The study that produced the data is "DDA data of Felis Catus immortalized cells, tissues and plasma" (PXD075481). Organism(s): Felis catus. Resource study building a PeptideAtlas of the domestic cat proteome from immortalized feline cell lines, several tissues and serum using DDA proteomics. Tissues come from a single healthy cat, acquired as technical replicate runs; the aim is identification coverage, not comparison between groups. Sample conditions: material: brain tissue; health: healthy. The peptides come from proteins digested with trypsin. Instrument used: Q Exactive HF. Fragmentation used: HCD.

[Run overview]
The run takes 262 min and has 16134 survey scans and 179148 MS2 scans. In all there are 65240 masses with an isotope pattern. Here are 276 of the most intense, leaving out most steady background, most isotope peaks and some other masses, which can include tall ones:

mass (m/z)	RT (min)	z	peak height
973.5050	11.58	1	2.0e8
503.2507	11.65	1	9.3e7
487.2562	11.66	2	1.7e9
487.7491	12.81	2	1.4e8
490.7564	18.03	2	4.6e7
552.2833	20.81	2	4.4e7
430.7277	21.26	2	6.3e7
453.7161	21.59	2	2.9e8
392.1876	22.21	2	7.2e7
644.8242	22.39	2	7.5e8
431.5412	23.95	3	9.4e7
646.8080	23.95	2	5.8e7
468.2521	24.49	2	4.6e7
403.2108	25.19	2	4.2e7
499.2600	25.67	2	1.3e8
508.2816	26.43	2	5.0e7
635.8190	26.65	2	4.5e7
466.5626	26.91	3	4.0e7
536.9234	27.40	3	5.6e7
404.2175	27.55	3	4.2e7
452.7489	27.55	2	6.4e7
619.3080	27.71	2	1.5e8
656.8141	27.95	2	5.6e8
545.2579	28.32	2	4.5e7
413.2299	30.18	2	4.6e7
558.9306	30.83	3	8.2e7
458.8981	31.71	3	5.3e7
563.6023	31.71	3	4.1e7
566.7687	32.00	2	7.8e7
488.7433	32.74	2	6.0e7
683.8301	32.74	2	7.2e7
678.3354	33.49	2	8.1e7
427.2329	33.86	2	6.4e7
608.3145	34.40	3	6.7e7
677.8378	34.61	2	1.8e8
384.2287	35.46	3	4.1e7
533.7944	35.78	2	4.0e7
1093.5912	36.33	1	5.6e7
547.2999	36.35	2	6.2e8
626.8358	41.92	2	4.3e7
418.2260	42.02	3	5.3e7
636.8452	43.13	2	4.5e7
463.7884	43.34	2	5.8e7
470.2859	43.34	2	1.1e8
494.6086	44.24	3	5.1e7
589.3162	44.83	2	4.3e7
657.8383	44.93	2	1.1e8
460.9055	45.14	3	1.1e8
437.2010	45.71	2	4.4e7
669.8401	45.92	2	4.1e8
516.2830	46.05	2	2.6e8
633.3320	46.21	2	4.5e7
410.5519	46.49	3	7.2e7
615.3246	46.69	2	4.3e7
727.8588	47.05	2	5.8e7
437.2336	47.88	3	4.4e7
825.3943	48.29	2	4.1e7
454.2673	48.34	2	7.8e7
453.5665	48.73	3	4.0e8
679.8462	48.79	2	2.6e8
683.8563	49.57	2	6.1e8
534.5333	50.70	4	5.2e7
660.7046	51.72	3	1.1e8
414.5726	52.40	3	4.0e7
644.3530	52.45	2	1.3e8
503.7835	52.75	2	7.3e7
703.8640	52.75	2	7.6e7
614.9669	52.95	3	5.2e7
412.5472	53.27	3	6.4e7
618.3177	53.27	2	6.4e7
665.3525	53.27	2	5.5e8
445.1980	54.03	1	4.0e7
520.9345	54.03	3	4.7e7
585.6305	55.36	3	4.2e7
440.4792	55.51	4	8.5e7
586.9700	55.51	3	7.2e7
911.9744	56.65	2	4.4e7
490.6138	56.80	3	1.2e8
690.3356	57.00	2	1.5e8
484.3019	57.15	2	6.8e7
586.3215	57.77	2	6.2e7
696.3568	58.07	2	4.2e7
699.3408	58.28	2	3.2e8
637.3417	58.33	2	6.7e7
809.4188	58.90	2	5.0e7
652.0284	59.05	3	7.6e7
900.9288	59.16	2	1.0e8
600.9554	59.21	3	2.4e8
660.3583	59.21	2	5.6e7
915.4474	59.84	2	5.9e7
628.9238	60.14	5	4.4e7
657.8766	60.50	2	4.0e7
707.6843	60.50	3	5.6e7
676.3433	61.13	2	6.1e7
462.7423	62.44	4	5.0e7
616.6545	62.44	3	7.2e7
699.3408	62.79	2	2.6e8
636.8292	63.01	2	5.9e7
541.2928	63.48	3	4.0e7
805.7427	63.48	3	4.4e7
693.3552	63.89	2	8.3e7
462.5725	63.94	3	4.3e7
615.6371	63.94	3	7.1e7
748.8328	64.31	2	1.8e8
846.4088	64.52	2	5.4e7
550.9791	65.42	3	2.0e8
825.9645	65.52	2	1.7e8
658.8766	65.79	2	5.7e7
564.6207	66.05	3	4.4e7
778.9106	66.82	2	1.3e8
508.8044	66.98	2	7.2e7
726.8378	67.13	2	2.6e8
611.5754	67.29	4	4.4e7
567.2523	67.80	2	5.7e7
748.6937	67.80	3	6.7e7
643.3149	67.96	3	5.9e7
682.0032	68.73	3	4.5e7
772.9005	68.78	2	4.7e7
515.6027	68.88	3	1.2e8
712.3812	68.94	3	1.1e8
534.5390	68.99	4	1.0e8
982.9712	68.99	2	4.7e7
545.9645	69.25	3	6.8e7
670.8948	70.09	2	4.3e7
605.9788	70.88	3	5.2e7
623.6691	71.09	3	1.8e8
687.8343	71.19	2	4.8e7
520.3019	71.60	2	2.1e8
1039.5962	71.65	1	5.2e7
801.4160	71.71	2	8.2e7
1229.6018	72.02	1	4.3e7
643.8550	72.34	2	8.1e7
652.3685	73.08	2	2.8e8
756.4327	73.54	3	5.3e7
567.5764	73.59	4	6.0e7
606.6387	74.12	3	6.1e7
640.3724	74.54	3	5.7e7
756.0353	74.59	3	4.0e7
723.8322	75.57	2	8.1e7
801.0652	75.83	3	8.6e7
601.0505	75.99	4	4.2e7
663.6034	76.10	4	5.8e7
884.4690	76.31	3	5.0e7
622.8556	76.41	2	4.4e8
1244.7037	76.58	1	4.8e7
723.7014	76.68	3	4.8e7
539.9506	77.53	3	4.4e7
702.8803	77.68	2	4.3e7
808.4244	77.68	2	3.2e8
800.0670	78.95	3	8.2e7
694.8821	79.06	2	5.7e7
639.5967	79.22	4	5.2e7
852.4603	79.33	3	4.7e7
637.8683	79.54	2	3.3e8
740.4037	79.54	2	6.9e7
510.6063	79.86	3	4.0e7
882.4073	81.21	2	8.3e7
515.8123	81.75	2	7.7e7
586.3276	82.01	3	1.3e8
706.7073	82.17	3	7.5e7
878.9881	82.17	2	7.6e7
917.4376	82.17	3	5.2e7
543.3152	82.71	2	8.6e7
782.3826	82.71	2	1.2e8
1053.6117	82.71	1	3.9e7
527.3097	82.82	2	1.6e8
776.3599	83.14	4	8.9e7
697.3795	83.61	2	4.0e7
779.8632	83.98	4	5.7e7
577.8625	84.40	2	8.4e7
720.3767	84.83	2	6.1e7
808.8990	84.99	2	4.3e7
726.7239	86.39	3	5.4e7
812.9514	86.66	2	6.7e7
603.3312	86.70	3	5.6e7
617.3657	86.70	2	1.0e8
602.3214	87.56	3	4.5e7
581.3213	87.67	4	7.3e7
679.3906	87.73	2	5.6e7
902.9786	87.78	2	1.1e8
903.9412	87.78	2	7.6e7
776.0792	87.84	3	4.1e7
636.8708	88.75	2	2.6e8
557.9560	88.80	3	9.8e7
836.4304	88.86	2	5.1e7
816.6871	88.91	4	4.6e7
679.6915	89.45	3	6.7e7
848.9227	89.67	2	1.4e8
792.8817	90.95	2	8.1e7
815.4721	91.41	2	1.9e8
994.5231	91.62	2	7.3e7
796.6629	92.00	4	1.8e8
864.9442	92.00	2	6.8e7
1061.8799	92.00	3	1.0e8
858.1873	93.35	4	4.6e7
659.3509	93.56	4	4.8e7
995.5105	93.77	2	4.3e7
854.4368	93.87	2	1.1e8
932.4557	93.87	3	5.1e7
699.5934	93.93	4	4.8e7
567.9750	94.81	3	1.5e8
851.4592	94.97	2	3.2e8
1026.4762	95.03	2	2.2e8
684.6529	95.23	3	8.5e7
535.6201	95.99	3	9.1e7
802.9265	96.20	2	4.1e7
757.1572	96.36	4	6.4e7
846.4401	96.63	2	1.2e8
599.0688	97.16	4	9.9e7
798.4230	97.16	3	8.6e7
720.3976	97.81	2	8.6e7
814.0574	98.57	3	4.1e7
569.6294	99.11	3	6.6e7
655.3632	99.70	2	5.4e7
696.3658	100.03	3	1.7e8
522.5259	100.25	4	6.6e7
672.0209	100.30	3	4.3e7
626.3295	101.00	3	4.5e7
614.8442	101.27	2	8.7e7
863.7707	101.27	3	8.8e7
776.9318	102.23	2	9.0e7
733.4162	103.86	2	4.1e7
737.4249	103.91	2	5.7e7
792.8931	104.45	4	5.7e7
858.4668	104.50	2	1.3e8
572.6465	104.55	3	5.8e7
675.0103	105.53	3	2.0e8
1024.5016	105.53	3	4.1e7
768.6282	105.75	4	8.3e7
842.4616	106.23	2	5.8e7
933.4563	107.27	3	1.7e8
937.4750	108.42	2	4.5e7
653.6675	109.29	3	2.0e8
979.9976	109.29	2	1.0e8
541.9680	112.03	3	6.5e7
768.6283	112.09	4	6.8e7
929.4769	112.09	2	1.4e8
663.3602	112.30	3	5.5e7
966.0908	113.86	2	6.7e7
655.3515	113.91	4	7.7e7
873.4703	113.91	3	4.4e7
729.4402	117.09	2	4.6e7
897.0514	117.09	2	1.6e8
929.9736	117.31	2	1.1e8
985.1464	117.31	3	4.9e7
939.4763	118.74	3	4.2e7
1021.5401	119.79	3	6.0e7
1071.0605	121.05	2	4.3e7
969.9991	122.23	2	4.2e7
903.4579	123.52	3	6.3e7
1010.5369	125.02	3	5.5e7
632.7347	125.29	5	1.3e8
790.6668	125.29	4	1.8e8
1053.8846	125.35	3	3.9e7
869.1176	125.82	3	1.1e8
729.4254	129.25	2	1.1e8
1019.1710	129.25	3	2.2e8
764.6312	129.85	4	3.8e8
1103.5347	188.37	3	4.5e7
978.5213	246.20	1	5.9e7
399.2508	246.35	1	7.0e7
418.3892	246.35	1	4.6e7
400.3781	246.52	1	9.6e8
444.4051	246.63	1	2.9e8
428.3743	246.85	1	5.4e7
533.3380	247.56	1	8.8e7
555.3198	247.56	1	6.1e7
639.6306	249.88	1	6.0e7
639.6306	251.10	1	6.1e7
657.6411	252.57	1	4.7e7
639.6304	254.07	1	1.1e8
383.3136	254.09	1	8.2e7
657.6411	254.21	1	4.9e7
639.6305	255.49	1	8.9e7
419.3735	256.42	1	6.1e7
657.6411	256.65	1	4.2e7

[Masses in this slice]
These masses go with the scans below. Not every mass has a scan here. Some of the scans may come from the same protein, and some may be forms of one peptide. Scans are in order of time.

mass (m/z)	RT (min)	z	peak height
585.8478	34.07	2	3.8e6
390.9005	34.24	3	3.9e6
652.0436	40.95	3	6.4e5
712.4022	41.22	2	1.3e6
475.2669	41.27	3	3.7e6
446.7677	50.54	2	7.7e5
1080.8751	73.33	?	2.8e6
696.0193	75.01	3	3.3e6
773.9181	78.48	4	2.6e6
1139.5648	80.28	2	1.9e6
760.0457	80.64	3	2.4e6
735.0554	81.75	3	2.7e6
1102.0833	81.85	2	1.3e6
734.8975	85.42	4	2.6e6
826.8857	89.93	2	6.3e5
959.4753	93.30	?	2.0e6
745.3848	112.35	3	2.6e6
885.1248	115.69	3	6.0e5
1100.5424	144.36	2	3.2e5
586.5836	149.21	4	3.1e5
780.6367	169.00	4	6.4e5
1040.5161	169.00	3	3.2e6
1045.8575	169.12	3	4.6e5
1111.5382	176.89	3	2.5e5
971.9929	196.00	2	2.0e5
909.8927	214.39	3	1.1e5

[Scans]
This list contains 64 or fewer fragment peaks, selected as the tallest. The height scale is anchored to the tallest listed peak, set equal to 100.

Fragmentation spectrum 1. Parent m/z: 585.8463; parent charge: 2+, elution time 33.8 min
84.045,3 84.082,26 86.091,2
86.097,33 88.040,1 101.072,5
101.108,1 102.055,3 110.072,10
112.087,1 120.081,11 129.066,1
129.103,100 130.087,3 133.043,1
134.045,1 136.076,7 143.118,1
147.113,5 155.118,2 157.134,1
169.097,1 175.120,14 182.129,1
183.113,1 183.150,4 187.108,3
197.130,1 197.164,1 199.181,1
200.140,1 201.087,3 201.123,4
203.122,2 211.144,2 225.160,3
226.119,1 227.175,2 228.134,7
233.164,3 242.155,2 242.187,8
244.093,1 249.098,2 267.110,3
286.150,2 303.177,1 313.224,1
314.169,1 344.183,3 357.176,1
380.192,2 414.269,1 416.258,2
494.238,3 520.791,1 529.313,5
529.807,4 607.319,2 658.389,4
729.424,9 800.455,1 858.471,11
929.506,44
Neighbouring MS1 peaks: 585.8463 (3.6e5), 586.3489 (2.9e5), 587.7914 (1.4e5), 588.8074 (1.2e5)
Fragment ions: 84.045 [immonium E-H2O], 84.082 [immonium K-NH3], 86.097 [immonium L/I], 101.072 [immonium Q], 101.108 [immonium K], 102.055 [immonium E], 112.087 [immonium R-NH3], 175.120 [y1], 225.160 [b2-NH3], 242.187 [b2], 286.150 [y2-NH3], 303.177 [y2], 313.224 [b3], 314.169 [internal AEL], 416.258 [y3], 520.791 [y9-NH3^2], 658.389 [y5], 729.424 [y6], 858.471 [y7], 929.506 [y8]
Possible identities:
1) LKAEAELLQR (firm, 99%)
Protein: Plectin (PYGM, A0ABI7VTX6)

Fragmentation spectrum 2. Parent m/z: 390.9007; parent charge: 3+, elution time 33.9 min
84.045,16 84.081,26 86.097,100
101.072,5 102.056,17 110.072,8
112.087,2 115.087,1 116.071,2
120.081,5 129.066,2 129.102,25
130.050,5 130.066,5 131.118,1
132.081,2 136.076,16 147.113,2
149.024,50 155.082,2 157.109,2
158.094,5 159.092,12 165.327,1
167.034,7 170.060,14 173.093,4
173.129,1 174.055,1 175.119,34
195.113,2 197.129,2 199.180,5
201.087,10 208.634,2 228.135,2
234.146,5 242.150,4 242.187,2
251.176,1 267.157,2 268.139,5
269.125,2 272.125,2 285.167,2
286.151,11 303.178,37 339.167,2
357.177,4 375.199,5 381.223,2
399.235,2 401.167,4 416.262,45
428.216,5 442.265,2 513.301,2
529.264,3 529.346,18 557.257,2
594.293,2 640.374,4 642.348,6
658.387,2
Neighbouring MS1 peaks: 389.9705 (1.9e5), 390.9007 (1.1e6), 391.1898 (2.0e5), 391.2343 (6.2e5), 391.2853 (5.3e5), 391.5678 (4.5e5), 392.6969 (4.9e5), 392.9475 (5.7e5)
The same neutral mass as scan 1, in a different charge state and at about the same time. Recurring here: scan 1's b2, y1, y2, y3 and y5.
Fragment ions: 84.045 [immonium E-H2O], 84.081 [immonium K-NH3], 86.097 [immonium L/I], 101.072 [immonium Q], 102.056 [immonium E], 112.087 [immonium R-NH3], 157.109 [y1-H2O], 158.094 [y1-NH3], 173.093 [internal AE-CO], 175.119 [y1], 201.087 [internal AE], 208.634 [y3^2], 242.150 [internal LQ], 242.187 [b2], 272.125 [internal AEA], 285.167 [y2-H2O], 286.151 [y2-NH3], 303.178 [y2], 399.235 [y3-NH3], 401.167 [internal AEAE], 416.262 [y3], 442.265 [b4], 513.301 [b5], 529.346 [y4], 640.374 [y5-H2O], 642.348 [b6], 658.387 [y5]
Possible identities:
1) LKAEAELLQR (firm, 99%)
Protein: Plectin (PYGM, A0ABI7VTX6)

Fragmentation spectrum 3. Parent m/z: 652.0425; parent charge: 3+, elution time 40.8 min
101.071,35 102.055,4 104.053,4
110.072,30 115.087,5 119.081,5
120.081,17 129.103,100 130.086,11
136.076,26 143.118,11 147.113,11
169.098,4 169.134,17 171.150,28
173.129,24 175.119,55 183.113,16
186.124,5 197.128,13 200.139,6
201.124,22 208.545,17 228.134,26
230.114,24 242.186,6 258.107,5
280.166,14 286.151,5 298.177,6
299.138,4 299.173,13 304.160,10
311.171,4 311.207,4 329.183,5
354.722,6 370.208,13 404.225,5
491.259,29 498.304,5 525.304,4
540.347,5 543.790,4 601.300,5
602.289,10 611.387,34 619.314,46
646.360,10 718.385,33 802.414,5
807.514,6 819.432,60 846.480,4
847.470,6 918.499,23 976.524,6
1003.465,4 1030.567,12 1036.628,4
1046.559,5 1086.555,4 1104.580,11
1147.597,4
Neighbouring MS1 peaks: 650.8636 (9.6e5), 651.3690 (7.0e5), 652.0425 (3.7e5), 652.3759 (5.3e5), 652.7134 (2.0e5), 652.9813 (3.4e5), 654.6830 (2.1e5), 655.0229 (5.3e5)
Fragment ions: 101.071 [immonium Q], 175.119 [y1], 228.134 [internal AGV], 242.186 [b2], 280.166 [internal PVT-H2O], 286.151 [y2-NH3], 298.177 [internal PVT], 299.173 [internal AGVA], 311.171 [internal VTQ-H2O], 329.183 [internal VTQ], 354.722 [b8^2], 404.225 [y3], 491.259 [y4], 525.304 [internal PVTQV], 540.347 [b6], 601.300 [y5-H2O], 602.289 [y5-NH3], 611.387 [b7], 619.314 [y5], 646.360 [prec-NH3^3], 718.385 [y6], 802.414 [y7-NH3], 807.514 [b9], 819.432 [y7], 918.499 [y8], 1046.559 [y9], 1147.597 [y10]
Possible identities:
1) LKAGVAAPVTQVTVQSTQR (firm, 99%)
Protein: Plectin (PYGM, A0ABI7VTX6)

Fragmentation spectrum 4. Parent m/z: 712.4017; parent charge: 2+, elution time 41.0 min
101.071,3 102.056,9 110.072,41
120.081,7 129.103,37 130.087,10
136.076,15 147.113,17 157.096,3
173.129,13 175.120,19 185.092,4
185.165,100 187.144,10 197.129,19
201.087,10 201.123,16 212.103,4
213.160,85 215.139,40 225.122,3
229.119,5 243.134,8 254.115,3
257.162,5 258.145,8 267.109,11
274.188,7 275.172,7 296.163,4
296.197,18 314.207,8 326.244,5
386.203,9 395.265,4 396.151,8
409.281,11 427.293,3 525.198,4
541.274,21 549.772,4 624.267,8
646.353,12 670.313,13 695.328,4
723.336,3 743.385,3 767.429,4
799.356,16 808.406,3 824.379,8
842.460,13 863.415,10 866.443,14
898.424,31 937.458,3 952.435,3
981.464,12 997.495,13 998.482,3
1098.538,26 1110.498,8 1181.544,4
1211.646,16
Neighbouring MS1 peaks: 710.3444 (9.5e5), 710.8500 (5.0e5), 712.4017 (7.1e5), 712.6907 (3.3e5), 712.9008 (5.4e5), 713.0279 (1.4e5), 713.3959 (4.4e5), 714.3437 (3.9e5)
Fragment ions: 101.071 [immonium Q], 102.056 [immonium E], 110.072 [immonium H], 129.103 [y1-H2O], 130.087 [y1-NH3], 147.113 [y1], 173.129 [internal TV-CO], 185.165 [a2], 187.144 [internal IT-CO], 197.129 [internal IT-H2O], 201.123 [internal TV], 213.160 [b2], 215.139 [internal IT], 229.119 [internal VE], 257.162 [y2-H2O], 258.145 [y2-NH3], 267.109 [internal EH], 275.172 [y2], 296.197 [internal VIT-H2O], 314.207 [internal VIT], 326.244 [b3], 386.203 [y3-H2O], 396.151 [internal EEH], 409.281 [b4-H2O], 427.293 [b4], 525.198 [internal EEHE], 541.274 [y4], 549.772 [y9^2], 670.313 [y5], 799.356 [y6], 898.424 [y7], 997.495 [y8], 1098.538 [y9], 1211.646 [y10]
Possible identities:
1) IVITVVEEHEQK (firm, 99%)
Protein: Plectin (PYGM, A0ABI7VTX6)

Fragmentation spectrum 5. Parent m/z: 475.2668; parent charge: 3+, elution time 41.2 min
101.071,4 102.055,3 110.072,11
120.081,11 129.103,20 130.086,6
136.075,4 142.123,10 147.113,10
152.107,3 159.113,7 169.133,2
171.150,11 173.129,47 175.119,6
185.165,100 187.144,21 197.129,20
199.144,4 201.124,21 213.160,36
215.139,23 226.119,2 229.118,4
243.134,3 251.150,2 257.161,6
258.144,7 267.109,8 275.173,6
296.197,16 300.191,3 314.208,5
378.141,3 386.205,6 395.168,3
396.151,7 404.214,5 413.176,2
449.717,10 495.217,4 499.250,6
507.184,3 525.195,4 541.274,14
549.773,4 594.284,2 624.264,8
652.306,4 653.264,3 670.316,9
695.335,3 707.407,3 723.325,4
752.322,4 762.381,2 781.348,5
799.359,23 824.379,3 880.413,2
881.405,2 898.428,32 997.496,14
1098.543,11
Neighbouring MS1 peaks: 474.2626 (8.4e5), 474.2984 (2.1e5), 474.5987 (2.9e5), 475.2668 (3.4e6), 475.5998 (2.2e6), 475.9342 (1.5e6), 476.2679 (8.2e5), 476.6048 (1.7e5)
The same neutral mass as scan 4, at another charge and at about the same time. Shared peaks include that scan's y2, y4, y5, y6, y7, y8, y9 and y9^2.
Fragment ions: 101.071 [immonium Q], 102.055 [immonium E], 110.072 [immonium H], 129.103 [y1-H2O], 130.086 [y1-NH3], 147.113 [y1], 171.150 [internal VV-CO], 173.129 [internal TV-CO], 185.165 [a2], 187.144 [internal IT-CO], 197.129 [internal IT-H2O], 199.144 [internal VV], 201.124 [internal TV], 213.160 [b2], 215.139 [internal IT], 229.118 [internal VE], 257.161 [y2-H2O], 258.144 [y2-NH3], 267.109 [internal EH], 275.173 [y2], 296.197 [internal VIT-H2O], 300.191 [internal TVV], 314.208 [internal VIT], 378.141 [internal EEH-H2O], 386.205 [y3-H2O], 395.168 [internal HEQ], 396.151 [internal EEH], 404.214 [y3], 449.717 [y7^2], 495.217 [internal VEEH], 499.250 [y8^2], 525.195 [internal EEHE], 541.274 [y4], 549.773 [y9^2], 652.306 [y5-H2O], 670.316 [y5], 781.348 [y6-H2O], 799.359 [y6], 880.413 [y7-H2O], 881.405 [y7-NH3], 898.428 [y7], 997.496 [y8], 1098.543 [y9]
Possible identities:
1) IVITVVEEHEQK (firm, 99%)
Protein: Plectin (PYGM, A0ABI7VTX6)

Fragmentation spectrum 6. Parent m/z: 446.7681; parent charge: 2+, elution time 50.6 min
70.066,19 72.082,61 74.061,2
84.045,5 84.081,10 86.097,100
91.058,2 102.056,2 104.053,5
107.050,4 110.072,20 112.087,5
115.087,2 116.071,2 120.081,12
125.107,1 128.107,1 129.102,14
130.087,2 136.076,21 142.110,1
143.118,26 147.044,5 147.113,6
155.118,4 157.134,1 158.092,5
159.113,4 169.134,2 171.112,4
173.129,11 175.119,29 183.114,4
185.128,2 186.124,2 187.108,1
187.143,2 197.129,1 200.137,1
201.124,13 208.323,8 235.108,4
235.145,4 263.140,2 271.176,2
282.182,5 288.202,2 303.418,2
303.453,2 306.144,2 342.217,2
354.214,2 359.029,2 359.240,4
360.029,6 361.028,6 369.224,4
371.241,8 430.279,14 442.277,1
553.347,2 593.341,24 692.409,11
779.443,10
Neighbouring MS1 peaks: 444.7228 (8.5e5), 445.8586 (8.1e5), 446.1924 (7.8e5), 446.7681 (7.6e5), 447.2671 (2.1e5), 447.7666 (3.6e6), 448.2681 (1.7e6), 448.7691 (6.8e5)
Fragment ions: 72.082 [immonium V], 86.097 [immonium L/I], 112.087 [immonium R-NH3], 136.076 [immonium Y], 157.134 [internal AL-CO], 158.092 [y1-NH3], 159.113 [internal SV-CO], 173.129 [a2], 175.119 [y1], 183.114 [b2-H2O], 185.128 [internal AL], 187.108 [internal SV], 201.124 [b2], 235.108 [internal YA], 235.145 [internal VY-CO], 263.140 [internal VY], 271.176 [y2-NH3], 282.182 [b3-H2O], 288.202 [y2], 306.144 [internal YAA], 342.217 [y3-NH3], 359.240 [y3], 430.279 [y4], 593.341 [y5], 692.409 [y6], 779.443 [y7]
Possible identities:
1) LSVYAALR (firm, 99%)
Protein: Plectin (PYGM, A0ABI7VTX6)

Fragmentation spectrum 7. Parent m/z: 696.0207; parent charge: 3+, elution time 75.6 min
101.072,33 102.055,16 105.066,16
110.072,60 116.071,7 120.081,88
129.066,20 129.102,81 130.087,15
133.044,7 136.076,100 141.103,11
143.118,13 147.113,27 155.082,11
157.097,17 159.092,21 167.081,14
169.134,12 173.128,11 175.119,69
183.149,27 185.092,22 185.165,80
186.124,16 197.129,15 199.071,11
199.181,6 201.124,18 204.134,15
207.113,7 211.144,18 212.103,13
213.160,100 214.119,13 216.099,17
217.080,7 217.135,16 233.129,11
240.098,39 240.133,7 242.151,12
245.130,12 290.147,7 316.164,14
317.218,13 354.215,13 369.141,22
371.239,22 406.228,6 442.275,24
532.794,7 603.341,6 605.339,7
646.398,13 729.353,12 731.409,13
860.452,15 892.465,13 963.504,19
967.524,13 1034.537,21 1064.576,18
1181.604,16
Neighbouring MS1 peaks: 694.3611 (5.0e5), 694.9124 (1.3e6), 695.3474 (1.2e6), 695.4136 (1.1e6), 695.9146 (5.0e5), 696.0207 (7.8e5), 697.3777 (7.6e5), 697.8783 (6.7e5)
Fragment ions: 101.072 [immonium Q], 102.055 [a1], 175.119 [y1], 240.098 [b2-H2O], 369.141 [b3-H2O], 603.341 [y5], 731.409 [y6], 860.452 [y7]
Possible identities:
1) EQELQQTLQQEQSVLER (good, 90%)
Protein: Plectin (PYGM, A0ABI7VTX6)

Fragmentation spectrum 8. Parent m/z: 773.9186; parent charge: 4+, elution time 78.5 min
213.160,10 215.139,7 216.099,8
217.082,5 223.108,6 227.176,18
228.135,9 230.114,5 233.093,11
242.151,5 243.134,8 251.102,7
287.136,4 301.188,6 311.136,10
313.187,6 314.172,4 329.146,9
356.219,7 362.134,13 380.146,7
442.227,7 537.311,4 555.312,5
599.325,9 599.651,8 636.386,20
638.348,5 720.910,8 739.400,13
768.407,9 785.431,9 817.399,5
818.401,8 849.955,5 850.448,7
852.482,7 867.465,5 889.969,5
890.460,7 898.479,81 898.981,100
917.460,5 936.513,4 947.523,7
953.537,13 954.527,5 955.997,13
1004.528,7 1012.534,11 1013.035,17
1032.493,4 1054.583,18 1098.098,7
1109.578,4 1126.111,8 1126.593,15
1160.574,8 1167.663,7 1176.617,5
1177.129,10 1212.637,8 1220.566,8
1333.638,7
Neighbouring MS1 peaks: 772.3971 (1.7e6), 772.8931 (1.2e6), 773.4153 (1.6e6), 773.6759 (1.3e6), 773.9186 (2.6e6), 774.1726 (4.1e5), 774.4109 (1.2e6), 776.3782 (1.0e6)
Fragment ions: 216.099 [internal TGG], 227.176 [b2], 228.135 [internal GGI], 230.114 [internal ATG], 287.136 [internal ATGG], 311.136 [internal EAQ-H2O], 313.187 [internal AQI], 314.172 [internal LEA], 329.146 [internal EAQ], 356.219 [b3], 442.227 [internal LEAQ], 537.311 [y4], 555.312 [b5], 599.325 [y15^3], 636.386 [y5], 720.910 [y12^2], 785.431 [y13^2], 849.955 [y14^2], 889.969 [y15-NH3^2], 898.479 [y15^2], 898.981 [y15^2 M+1], 936.513 [b10-H2O], 947.523 [y8], 954.527 [b10], 955.997 [y16^2], 1012.534 [y17^2], 1013.035 [y17^2 M+1], 1126.111 [y20^2], 1176.617 [y21^2], 1177.129 [y21^2 M+1]
Possible identities:
1) LLEAQIATGGIIDPEESHRLPVDVAYKR selected as M+2 (firm, 99%)
Protein: Plectin (PYGM, A0ABI7VTX6)

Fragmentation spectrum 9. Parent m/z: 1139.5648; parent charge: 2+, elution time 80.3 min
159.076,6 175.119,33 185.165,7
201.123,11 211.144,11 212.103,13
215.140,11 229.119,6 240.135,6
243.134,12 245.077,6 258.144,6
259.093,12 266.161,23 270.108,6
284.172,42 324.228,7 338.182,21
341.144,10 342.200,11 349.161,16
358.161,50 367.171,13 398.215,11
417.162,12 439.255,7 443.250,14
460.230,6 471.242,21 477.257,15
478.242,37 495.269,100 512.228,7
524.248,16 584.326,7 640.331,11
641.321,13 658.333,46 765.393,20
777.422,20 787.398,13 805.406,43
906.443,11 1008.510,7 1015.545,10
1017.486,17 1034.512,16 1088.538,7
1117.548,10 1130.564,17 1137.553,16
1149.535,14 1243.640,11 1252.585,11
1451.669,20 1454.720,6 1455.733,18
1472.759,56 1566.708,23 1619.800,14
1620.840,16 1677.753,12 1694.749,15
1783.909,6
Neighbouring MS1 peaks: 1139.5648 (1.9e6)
Fragment ions: 175.119 [y1], 215.140 [a2], 243.134 [b2], 338.182 [y2], 342.200 [internal DLL], 358.161 [b3], 443.250 [a4], 471.242 [b4], 524.248 [y4], 584.326 [b5], 765.393 [y6], 906.443 [b16^2], 1008.510 [y8], 1137.553 [y9], 1252.585 [y10], 1451.669 [y12], 1566.708 [y13], 1677.753 [y14-NH3], 1694.749 [y14]
Possible identities:
1) LEDLLQDAQDEKDQLGEYR (firm, 99%)
Protein: Plectin (PYGM, A0ABI7VTX6)

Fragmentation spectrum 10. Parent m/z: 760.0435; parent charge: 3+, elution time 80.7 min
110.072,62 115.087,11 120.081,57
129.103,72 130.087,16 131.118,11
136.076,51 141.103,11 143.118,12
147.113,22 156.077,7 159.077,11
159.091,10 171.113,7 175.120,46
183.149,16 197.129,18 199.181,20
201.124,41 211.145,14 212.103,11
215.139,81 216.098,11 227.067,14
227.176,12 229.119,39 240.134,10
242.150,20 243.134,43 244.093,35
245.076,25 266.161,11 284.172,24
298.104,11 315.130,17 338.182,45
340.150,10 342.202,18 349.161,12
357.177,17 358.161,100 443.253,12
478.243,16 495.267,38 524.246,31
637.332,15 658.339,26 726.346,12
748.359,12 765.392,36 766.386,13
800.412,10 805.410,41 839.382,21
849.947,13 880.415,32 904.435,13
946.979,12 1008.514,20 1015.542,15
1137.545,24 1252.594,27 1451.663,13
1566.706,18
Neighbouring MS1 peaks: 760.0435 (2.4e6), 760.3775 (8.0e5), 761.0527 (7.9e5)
The same neutral mass as scan 9, at another charge and at about the same time. Recurring here: scan 9's y2, y4, y6, y8, y9, y10, y12 and y13.
Fragment ions: 136.076 [immonium Y], 143.118 [internal LG-CO], 171.113 [internal LG], 175.120 [y1], 199.181 [internal LL-CO], 201.124 [internal DL-CO], 215.139 [a2], 216.098 [internal QD-CO], 227.067 [internal ED-H2O], 227.176 [internal LL], 229.119 [internal DL], 242.150 [internal LQ], 243.134 [b2], 244.093 [internal QD], 245.076 [internal ED], 315.130 [internal QDA], 338.182 [y2], 340.150 [b3-H2O], 342.202 [internal DLL], 357.177 [internal LQD], 358.161 [b3], 524.246 [y4], 637.332 [y5], 726.346 [y12^2], 748.359 [y6-NH3], 765.392 [y6], 839.382 [y14-NH3^2], 880.415 [y7], 904.435 [y15^2], 1008.514 [y8], 1137.545 [y9], 1252.594 [y10], 1451.663 [y12], 1566.706 [y13]
Possible identities:
1) LEDLLQDAQDEKDQLGEYR (firm, 99%)
Protein: Plectin (PYGM, A0ABI7VTX6)

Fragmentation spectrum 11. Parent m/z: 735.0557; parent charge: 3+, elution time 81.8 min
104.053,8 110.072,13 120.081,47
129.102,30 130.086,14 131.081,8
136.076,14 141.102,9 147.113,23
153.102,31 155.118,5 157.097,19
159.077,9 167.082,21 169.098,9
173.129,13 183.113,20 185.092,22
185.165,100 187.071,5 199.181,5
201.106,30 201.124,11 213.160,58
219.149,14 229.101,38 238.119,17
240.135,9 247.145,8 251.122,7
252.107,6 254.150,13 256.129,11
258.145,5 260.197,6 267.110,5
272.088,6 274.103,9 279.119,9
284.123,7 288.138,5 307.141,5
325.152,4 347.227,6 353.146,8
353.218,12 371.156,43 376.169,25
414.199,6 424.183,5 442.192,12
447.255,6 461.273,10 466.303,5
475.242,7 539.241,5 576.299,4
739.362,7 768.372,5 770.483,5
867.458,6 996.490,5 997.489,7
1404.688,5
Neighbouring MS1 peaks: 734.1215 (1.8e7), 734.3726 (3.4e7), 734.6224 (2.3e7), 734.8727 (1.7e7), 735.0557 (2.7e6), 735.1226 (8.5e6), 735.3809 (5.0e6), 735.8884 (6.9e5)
Fragment ions: 120.081 [immonium F], 129.102 [y1-H2O], 130.086 [y1-NH3], 136.076 [immonium Y], 147.113 [y1], 173.129 [a2], 183.113 [b2-H2O], 201.124 [b2], 260.197 [y2], 347.227 [y3], 461.273 [y4]
Possible identities:
1) ISNSSEFSAKDTKALYNSIK (fair, 75%)

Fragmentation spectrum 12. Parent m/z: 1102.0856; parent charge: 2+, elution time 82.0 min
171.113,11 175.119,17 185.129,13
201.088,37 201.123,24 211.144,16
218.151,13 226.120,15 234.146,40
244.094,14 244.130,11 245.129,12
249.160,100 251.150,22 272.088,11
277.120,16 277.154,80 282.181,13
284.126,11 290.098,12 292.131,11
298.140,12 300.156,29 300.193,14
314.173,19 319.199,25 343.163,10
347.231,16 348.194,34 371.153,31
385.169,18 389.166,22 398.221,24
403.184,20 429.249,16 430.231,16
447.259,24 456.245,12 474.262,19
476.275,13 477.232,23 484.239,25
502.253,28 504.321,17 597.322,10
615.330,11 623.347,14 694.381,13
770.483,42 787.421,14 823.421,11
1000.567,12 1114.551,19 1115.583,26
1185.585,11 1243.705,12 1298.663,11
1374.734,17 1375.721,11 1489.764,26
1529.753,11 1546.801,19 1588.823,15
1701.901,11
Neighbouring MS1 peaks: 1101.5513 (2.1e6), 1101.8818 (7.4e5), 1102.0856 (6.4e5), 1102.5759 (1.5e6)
Fragment ions: 201.123 [b2], 218.151 [y2], 272.088 [internal SDS-H2O], 282.181 [internal SVL-H2O], 290.098 [internal SDS], 298.140 [b3-H2O], 300.193 [internal SVL], 319.199 [y3], 385.169 [b4-H2O], 389.166 [internal SDSV], 403.184 [b4], 429.249 [y4-H2O], 430.231 [y4-NH3], 447.259 [y4], 484.239 [b5-H2O], 502.253 [b5], 597.322 [b6-H2O], 615.330 [b6], 770.483 [y7], 1000.567 [y9], 1115.583 [y10], 1185.585 [b11-H2O], 1243.705 [y11], 1374.734 [y12], 1489.764 [y13], 1588.823 [y14], 1701.901 [y15]
Possible identities:
1) ISDSVLVDMKDTEPLIQTAK (firm, 99%)
Protein: T-complex protein 1 subunit epsilon (CCT5, A0ABI7YZ56)
Likely also present: YLAEVAAGDDKKGIVDQSQQAYQEAFEISK (3+), giving 234.146 [y2], 277.154 [b2], 347.231 [y3], 348.194 [b3], 476.275 [y4], 694.381 [y6], 823.421 [y7], 1114.551 [y9]

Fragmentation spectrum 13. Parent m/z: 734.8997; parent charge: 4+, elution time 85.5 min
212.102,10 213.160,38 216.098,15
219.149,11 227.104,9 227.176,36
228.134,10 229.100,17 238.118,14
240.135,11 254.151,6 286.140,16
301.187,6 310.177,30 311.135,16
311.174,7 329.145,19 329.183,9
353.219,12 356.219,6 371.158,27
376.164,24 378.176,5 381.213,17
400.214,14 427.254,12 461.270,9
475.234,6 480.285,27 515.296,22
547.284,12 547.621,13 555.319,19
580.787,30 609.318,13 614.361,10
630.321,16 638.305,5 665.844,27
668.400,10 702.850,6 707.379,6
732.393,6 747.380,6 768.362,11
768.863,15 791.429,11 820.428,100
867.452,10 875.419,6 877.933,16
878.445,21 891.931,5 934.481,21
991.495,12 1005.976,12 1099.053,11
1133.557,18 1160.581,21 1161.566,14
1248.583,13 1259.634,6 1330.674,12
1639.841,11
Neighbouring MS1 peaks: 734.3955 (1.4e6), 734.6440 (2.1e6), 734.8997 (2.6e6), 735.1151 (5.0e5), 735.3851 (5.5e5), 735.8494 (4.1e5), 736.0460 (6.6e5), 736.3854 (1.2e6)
Fragment ions: 216.098 [internal TGG], 227.176 [b2], 228.134 [internal GGI], 286.140 [internal DVA], 310.177 [y2], 311.135 [internal EAQ-H2O], 329.145 [internal EAQ], 329.183 [internal TGGI], 356.219 [b3], 381.213 [y3], 427.254 [b4], 480.285 [y4], 547.284 [y14^3], 547.621 [y14^3 M+1], 555.319 [b5], 668.400 [b6], 707.379 [y12^2], 791.429 [y7], 820.428 [y14^2], 877.933 [y15^2], 934.481 [y16^2], 1639.841 [y14]
Possible identities:
1) LLEAQIATGGIIDPEESHRLPVDVAYK selected as M+2 (firm, 99%)
Protein: Plectin (PYGM, A0ABI7VTX6)

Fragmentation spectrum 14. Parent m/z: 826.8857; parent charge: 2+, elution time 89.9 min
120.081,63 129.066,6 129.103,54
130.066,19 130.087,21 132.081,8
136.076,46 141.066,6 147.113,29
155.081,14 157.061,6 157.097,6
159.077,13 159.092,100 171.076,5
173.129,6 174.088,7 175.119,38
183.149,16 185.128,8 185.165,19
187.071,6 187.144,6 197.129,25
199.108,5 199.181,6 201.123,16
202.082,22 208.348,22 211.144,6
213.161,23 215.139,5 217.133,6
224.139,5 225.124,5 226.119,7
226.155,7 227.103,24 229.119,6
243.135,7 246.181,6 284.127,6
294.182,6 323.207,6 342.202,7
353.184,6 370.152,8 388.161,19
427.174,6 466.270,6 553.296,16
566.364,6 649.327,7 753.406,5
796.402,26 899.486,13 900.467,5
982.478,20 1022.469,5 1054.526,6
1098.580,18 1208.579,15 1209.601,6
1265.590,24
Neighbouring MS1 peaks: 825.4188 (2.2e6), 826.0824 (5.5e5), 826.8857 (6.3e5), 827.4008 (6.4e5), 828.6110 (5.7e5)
Fragment ions: 129.103 [y1-H2O], 130.087 [y1-NH3], 136.076 [immonium Y], 147.113 [y1], 159.092 [immonium W], 174.088 [a2], 202.082 [b2], 246.181 [y2], 370.152 [b3-H2O], 388.161 [b3], 427.174 [b4-H2O], 466.270 [y4], 553.296 [y5], 796.402 [y7], 982.478 [y8], 1208.579 [y10], 1265.590 [y11]
Possible identities:
1) NSWGPEWGWSGYVK (firm, 99%)
Protein: Cathepsin L1 (LOC101086605, A0ABI7WP54)

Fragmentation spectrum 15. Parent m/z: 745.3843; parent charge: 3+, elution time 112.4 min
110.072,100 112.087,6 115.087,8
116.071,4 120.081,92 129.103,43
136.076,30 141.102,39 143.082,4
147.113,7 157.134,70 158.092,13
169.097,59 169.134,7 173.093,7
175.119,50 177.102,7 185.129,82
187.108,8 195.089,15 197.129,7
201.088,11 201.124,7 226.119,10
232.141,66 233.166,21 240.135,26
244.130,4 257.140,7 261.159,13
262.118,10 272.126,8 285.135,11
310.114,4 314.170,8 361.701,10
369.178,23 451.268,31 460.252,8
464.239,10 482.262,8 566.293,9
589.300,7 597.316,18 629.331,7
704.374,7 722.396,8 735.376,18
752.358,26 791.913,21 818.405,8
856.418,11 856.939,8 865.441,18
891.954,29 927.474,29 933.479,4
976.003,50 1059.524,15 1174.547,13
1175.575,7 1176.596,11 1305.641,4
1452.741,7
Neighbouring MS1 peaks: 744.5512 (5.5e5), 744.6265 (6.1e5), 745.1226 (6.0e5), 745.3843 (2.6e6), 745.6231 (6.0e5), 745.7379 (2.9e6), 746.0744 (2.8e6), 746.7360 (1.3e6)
Fragment ions: 112.087 [immonium R-NH3], 115.087 [internal AA-CO], 120.081 [immonium F], 136.076 [immonium Y], 141.102 [internal PA-CO], 143.082 [internal AA], 157.134 [a2], 158.092 [y1-NH3], 169.097 [internal PA], 169.134 [internal VP-CO], 173.093 [internal AE-CO], 175.119 [y1], 185.129 [b2], 197.129 [internal VP], 201.088 [internal AE], 226.119 [internal SGV-H2O], 233.166 [internal LF-CO], 240.135 [internal PAA], 244.130 [internal SGV], 261.159 [internal LF], 272.126 [internal AAE], 314.170 [internal AEL], 361.701 [y5^2], 369.178 [internal PAAE], 451.268 [y3], 482.262 [internal PAAEL], 566.293 [y4], 597.316 [y10^2], 629.331 [internal PAAELF], 722.396 [y5], 735.376 [y12^2], 791.913 [y13^2], 891.954 [y15^2], 927.474 [y16^2], 933.479 [y7-NH3], 976.003 [y17^2], 1176.596 [y10-NH3], 1305.641 [y11-NH3]
Possible identities:
1) ALVPAAELFESGVIDRDLYR (good, 90%)
Protein: Plectin (PYGM, A0ABI7VTX6)

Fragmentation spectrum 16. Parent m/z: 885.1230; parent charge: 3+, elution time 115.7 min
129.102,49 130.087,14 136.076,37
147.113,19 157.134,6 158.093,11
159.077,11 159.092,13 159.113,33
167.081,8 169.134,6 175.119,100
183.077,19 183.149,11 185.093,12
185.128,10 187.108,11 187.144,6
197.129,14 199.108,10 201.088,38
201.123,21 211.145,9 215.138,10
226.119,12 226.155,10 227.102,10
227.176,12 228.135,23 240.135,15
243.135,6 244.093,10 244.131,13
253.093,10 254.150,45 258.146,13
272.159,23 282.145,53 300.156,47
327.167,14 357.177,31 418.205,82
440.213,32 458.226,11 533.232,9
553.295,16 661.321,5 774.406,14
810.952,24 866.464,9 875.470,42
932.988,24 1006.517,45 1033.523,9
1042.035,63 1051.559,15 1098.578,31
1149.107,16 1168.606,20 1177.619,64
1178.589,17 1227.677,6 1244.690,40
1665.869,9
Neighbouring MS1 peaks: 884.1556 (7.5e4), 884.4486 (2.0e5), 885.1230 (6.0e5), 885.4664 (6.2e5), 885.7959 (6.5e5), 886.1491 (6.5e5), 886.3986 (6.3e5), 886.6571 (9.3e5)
Fragment ions: 136.076 [immonium Y], 157.134 [internal LA-CO], 158.093 [y1-NH3], 159.077 [internal GT], 159.113 [internal SV-CO], 175.119 [y1], 183.077 [b2-H2O], 185.128 [internal LA], 187.108 [internal SV], 187.144 [internal TL-CO], 197.129 [internal TL-H2O], 201.088 [b2], 215.138 [internal TL], 227.176 [internal LI], 240.135 [internal VGT-H2O], 244.093 [internal DQ], 244.131 [internal KD], 258.146 [internal VGT], 272.159 [a3], 282.145 [b3-H2O], 300.156 [b3], 357.177 [b4], 418.205 [y3], 440.213 [b5-H2O], 458.226 [b5], 533.232 [y4], 553.295 [b6-H2O], 661.321 [y5], 774.406 [y6], 810.952 [y13^2], 866.464 [y14-H2O^2], 875.470 [y14^2], 932.988 [y15^2], 1006.517 [y16^2], 1033.523 [y17-NH3^2], 1042.035 [y17^2], 1098.578 [y18^2], 1149.107 [y19^2], 1168.606 [y20-H2O^2], 1177.619 [y20^2], 1227.677 [y10-NH3]
Possible identities:
1) [Acetyl]-ASVGTLAFDEYGRPFLIIKDQDR (firm, 99%)
Protein: T-complex protein 1 subunit epsilon (CCT5, A0ABI7YZ56)

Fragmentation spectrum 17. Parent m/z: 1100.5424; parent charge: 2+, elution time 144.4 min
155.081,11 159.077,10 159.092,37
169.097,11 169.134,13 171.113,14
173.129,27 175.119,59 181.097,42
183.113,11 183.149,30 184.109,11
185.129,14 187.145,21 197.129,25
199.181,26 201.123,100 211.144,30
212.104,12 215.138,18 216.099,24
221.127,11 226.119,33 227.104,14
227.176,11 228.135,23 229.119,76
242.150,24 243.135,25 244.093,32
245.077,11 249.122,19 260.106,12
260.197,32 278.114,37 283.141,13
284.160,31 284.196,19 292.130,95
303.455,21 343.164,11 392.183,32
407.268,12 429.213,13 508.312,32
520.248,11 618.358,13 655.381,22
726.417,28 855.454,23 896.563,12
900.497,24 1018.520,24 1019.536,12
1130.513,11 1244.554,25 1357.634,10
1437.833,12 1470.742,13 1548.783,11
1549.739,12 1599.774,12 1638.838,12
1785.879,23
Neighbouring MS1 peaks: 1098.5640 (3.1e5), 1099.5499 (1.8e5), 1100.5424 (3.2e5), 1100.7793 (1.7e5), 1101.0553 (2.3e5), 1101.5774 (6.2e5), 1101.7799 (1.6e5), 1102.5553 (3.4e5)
Fragment ions: 159.092 [immonium W], 173.129 [a2], 175.119 [y1], 183.113 [b2-H2O], 201.123 [b2], 284.160 [b3-H2O], 429.213 [internal IWE], 1130.513 [y9], 1244.554 [y10], 1357.634 [y11], 1470.742 [y12], 1599.774 [y13]
Possible identities:
1) TVTIWELINSEYFTAEQR (good, 90%)
Protein: Plectin (PYGM, A0ABI7VTX6)

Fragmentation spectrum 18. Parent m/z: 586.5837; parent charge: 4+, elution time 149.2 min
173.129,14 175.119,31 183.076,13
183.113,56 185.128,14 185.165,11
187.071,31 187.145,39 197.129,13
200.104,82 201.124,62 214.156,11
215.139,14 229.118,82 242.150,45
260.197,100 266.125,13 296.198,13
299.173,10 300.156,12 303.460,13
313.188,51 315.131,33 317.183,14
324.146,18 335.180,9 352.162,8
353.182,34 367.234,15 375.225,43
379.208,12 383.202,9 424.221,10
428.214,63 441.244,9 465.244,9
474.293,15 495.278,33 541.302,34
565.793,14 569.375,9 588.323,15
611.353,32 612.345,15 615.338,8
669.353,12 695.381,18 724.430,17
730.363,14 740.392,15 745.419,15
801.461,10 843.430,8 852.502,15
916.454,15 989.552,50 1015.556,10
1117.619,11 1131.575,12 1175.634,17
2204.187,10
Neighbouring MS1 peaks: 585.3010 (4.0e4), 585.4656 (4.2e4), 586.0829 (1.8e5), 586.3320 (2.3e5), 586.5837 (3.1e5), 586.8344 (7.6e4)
Fragment ions: 185.128 [internal AL], 187.071 [internal DA], 187.145 [internal TL-CO], 197.129 [internal TL-H2O], 200.104 [internal AQ], 201.124 [a2], 215.139 [internal TL], 229.118 [b2], 242.150 [y6^3], 260.197 [y2], 266.125 [internal HQ], 300.156 [b3], 313.188 [internal AQL], 315.131 [internal DAQ], 324.146 [internal WH], 352.162 [internal HVD], 375.225 [y3], 379.208 [internal HQL], 428.214 [b4], 441.244 [internal AQLQ], 465.244 [internal LHVD], 474.293 [y4], 495.278 [y8^2], 541.302 [b5], 588.323 [y9^2], 611.353 [y5], 669.353 [b6], 695.381 [y11^2], 724.430 [y6], 740.392 [b7], 745.419 [b13^2], 801.461 [y13^2], 852.502 [y7], 989.552 [y8], 1175.634 [y9]
Possible identities:
1) LDAQLQALVTLWHQLHVDLK selected as M+2 (firm, 99%)
Protein: Plectin (PYGM, A0ABI7VTX6)

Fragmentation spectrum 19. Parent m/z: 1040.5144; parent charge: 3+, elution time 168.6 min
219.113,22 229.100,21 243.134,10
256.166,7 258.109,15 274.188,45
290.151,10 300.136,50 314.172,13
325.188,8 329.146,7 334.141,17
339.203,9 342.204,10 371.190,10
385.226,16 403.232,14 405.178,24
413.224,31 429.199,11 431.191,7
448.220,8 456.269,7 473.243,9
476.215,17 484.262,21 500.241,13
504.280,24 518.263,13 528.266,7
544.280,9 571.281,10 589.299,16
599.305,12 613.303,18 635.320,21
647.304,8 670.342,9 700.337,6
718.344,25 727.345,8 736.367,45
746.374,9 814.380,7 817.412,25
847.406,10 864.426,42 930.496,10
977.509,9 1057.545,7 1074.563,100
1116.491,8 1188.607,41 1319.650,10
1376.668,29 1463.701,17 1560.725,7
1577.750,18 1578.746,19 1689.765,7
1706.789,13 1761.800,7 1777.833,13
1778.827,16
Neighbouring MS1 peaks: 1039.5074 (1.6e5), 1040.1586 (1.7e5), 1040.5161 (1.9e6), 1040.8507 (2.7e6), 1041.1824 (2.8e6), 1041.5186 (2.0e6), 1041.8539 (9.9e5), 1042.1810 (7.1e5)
Fragment ions: 219.113 [b2], 229.100 [internal PM], 243.134 [internal LE], 256.166 [internal ALA], 258.109 [internal ADA], 274.188 [y2], 290.151 [b3], 300.136 [internal PMA], 314.172 [internal ALE], 325.188 [internal NPI], 334.141 [internal FAD], 339.203 [internal PIQ], 342.204 [internal LEV], 371.190 [internal ADAL], 403.232 [y3], 405.178 [b4], 413.224 [internal IPMA], 429.199 [internal DALE], 448.220 [a5], 476.215 [b5], 484.262 [internal PMALA], 504.280 [y4], 589.299 [b6], 613.303 [internal PMALAE], 635.320 [y5], 700.337 [b7-H2O], 718.344 [b7], 736.367 [y6], 817.412 [b8], 847.406 [y7-NH3], 864.426 [y7], 930.496 [b9], 977.509 [y8], 1057.545 [y9-NH3], 1074.563 [y9], 1188.607 [y10], 1319.650 [y11], 1376.668 [y12], 1463.701 [y13], 1560.725 [y14-NH3], 1577.750 [y14], 1578.746 [y14 M+1], 1689.765 [y15-NH3], 1706.789 [y15], 1777.833 [y16], 1778.827 [y16 M+1]
Possible identities:
1) AFADALEVIPMALAENSGMNPIQTMTEVR (firm, 99%)
Protein: T-complex protein 1 subunit epsilon (CCT5, A0ABI7YZ56)

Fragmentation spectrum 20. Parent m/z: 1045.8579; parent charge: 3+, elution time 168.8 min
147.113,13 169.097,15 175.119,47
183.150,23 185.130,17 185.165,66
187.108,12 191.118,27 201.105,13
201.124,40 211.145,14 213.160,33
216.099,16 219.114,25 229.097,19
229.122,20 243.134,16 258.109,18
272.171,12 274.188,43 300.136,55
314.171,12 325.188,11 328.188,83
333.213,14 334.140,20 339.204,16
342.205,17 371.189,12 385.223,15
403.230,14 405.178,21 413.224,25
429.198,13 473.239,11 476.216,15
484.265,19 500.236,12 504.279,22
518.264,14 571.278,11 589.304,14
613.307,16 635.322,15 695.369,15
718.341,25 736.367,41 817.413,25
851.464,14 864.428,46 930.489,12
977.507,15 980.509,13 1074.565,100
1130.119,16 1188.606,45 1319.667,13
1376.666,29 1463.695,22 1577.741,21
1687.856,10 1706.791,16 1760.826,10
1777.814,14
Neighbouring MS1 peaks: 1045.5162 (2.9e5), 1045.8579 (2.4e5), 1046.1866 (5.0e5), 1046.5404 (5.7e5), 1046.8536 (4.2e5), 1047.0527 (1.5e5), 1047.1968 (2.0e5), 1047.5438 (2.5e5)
Relative to scan 19, the neutral mass is about 16.03 Da heavier. Recurring here: that scan's y8, y9, y10, y12, y13, y14, y15 and y16.
Fragment ions: 175.119 [y1], 183.150 [internal IP-CO], 185.130 [internal AL], 191.118 [a2], 201.105 [b2-H2O], 211.145 [internal IP], 219.114 [b2], 243.134 [internal LE], 258.109 [internal ADA], 274.188 [y2], 314.171 [internal ALE], 325.188 [internal NPI], 334.140 [internal FAD], 339.204 [internal PIQ], 342.205 [internal LEV], 385.223 [y3-H2O], 403.230 [y3], 405.178 [b4], 429.198 [internal DALE], 476.216 [b5], 504.279 [y4], 589.304 [b6], 635.322 [y5], 718.341 [b7], 736.367 [y6], 817.413 [b8], 864.428 [y7], 930.489 [b9], 977.507 [y8], 1074.565 [y9], 1188.606 [y10], 1376.666 [y12], 1463.695 [y13], 1577.741 [y14], 1706.791 [y15], 1777.814 [y16]
Possible identities:
1) AFADALEVIPM[Oxidation]ALAENSGMNPIQTMTEVR (firm, 99%)
Protein: T-complex protein 1 subunit epsilon (CCT5, A0ABI7YZ56)
Likely also present: VIDIFDTDGNGEVDFKEFIEGVSQFSVK (3+), giving 147.113 [y1], 213.160 [b2], 328.188 [b3], 333.213 [y3], 695.369 [y6], 851.464 [y8], 980.509 [y9]

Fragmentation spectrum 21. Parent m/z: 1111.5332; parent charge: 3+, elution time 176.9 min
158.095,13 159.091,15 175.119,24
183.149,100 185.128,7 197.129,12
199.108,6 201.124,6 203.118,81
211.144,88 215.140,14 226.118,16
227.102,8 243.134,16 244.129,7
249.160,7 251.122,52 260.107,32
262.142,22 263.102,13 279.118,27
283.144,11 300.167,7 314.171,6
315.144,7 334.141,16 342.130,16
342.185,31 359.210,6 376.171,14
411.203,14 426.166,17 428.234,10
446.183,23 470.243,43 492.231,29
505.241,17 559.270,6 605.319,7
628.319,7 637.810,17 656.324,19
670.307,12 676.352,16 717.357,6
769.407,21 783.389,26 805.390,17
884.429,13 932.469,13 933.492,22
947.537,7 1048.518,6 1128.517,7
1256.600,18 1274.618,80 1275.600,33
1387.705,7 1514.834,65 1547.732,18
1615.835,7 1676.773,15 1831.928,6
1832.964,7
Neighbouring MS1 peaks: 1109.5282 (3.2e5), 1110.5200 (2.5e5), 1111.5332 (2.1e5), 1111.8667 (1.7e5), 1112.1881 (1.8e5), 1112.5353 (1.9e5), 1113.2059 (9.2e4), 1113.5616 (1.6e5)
Fragment ions: 159.091 [immonium W], 244.129 [y2-H2O], 251.122 [a2], 262.142 [y2], 279.118 [b2], 314.171 [internal ALE], 334.141 [internal FDA], 342.130 [internal PED], 342.185 [internal MPI], 376.171 [b3], 426.166 [internal YFD], 428.234 [internal QWL], 470.243 [internal PIMQ], 492.231 [y4], 559.270 [internal IMQW], 605.319 [y5], 637.810 [y11^2], 656.324 [internal PIMQW], 670.307 [internal PEDKEA], 676.352 [y6], 769.407 [internal PIMQWL], 805.390 [y7], 933.492 [y8], 1048.518 [y9], 1256.600 [y11-H2O], 1274.618 [y11], 1387.705 [y12], 1547.732 [y13], 1676.773 [y14]
Possible identities:
1) FMPIMQWLYFDALEC[Carbamidomethyl]LPEDKEALTEDK (firm, 99%)
Protein: Ubiquitin-like modifier-activating enzyme 1 (UBA1, A0ABI7WAR7)

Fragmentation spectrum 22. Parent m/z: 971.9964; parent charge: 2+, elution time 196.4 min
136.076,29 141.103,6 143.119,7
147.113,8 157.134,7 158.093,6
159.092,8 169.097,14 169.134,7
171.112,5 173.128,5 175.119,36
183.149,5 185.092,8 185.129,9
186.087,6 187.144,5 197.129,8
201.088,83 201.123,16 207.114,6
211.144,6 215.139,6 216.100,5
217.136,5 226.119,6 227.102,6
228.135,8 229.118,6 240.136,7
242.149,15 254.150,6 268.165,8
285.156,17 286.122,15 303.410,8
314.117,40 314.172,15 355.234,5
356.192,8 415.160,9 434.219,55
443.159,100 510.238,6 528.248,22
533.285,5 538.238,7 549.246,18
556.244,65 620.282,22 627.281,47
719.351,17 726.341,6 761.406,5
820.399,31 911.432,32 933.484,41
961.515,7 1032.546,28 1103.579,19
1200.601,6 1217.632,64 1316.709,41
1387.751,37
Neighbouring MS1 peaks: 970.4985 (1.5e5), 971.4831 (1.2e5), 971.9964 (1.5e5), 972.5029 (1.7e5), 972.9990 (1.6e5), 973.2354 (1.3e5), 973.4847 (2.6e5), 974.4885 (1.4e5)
Fragment ions: 143.119 [internal AV-CO], 157.134 [internal IA-CO], 158.093 [y1-NH3], 171.112 [internal AV], 173.128 [internal TV-CO], 175.119 [y1], 185.129 [internal IA], 186.087 [internal NA], 187.144 [internal LT-CO], 197.129 [internal LT-H2O], 201.088 [internal AE], 201.123 [internal TV], 215.139 [internal LT], 285.156 [internal AVN], 286.122 [a3], 314.117 [b3], 314.172 [internal AEI], 356.192 [internal AVNA], 434.219 [y3], 443.159 [b4], 528.248 [a5], 538.238 [b5-H2O], 549.246 [y4], 556.244 [b5], 620.282 [y5], 627.281 [b6], 719.351 [y6], 820.399 [y7], 911.432 [b9], 933.484 [y8], 1032.546 [y9], 1103.579 [y10], 1200.601 [y11-NH3], 1217.632 [y11], 1316.709 [y12], 1387.751 [y13]
Possible identities:
1) [Gln->pyro-Glu]-QMAEIAVNAVLTVADMQR (firm, 99%)
Protein: T-complex protein 1 subunit epsilon (CCT5, A0ABI7YZ56)

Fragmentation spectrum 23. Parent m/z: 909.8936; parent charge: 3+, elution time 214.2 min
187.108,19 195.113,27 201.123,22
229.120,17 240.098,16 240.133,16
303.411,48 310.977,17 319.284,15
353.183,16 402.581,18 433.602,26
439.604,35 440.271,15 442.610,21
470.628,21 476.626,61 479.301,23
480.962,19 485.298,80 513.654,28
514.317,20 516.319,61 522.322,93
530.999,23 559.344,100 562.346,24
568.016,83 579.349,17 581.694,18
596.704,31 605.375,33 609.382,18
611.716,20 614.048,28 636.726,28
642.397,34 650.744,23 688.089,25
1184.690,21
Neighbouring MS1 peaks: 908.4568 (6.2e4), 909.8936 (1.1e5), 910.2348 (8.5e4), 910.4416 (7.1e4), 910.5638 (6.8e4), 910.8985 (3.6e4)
Fragment ions: nothing assigned
Possible identities: none found

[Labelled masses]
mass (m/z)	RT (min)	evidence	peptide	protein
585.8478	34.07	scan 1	LKAEAELLQR	PYGM
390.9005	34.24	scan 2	LKAEAELLQR	PYGM
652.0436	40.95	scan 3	LKAGVAAPVTQVTVQSTQR	PYGM
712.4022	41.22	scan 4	IVITVVEEHEQK	PYGM
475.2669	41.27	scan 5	IVITVVEEHEQK	PYGM
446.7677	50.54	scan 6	LSVYAALR	PYGM
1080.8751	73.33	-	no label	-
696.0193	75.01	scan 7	EQELQQTLQQEQSVLER	PYGM
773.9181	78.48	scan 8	LLEAQIATGGIIDPEESHRLPVDVAYKR selected as M+2	PYGM
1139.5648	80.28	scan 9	LEDLLQDAQDEKDQLGEYR	PYGM
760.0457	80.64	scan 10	LEDLLQDAQDEKDQLGEYR	PYGM
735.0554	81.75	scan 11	ISNSSEFSAKDTKALYNSIK (uncertain)	-
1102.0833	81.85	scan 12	ISDSVLVDMKDTEPLIQTAK	CCT5
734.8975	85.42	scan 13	LLEAQIATGGIIDPEESHRLPVDVAYK selected as M+2	PYGM
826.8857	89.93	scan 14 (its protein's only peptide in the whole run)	NSWGPEWGWSGYVK	Cathepsin L1 (A0ABI7WP54) (rests on one peptide)
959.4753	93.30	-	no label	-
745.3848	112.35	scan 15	ALVPAAELFESGVIDRDLYR	PYGM
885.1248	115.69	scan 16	[Acetyl]-ASVGTLAFDEYGRPFLIIKDQDR	CCT5
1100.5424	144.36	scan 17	TVTIWELINSEYFTAEQR	PYGM
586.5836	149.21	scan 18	LDAQLQALVTLWHQLHVDLK selected as M+2	PYGM
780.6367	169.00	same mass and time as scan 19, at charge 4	AFADALEVIPMALAENSGMNPIQTMTEVR	CCT5
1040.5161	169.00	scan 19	AFADALEVIPMALAENSGMNPIQTMTEVR	CCT5
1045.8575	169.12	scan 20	AFADALEVIPM[Oxidation]ALAENSGMNPIQTMTEVR	CCT5
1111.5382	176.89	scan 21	FMPIMQWLYFDALEC[Carbamidomethyl]LPEDKEALTEDK	UBA1
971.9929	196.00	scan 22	[Gln->pyro-Glu]-QMAEIAVNAVLTVADMQR	CCT5
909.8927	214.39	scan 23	no label	-

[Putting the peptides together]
- Scans 1, 2, 3, 4, 5, 6, 7, 8, 9, 10, 13, 15, 17 and 18: 11 peptides of Plectin (PYGM, A0ABI7VTX6). These scans cover residues 881-899, 1146-1164, 1258-1277, 2448-2464, 2711-2720, 3096-3103, 3307-3324, 3344-3355, 3365-3384 and 4428-4455 of its 4933 residues.
- Scans 12, 16, 19, 20 and 22: 4 peptides of T-complex protein 1 subunit epsilon (CCT5, A0ABI7YZ56). These scans cover residues 2-24, 151-170, 184-201 and 450-478 of its 541 residues.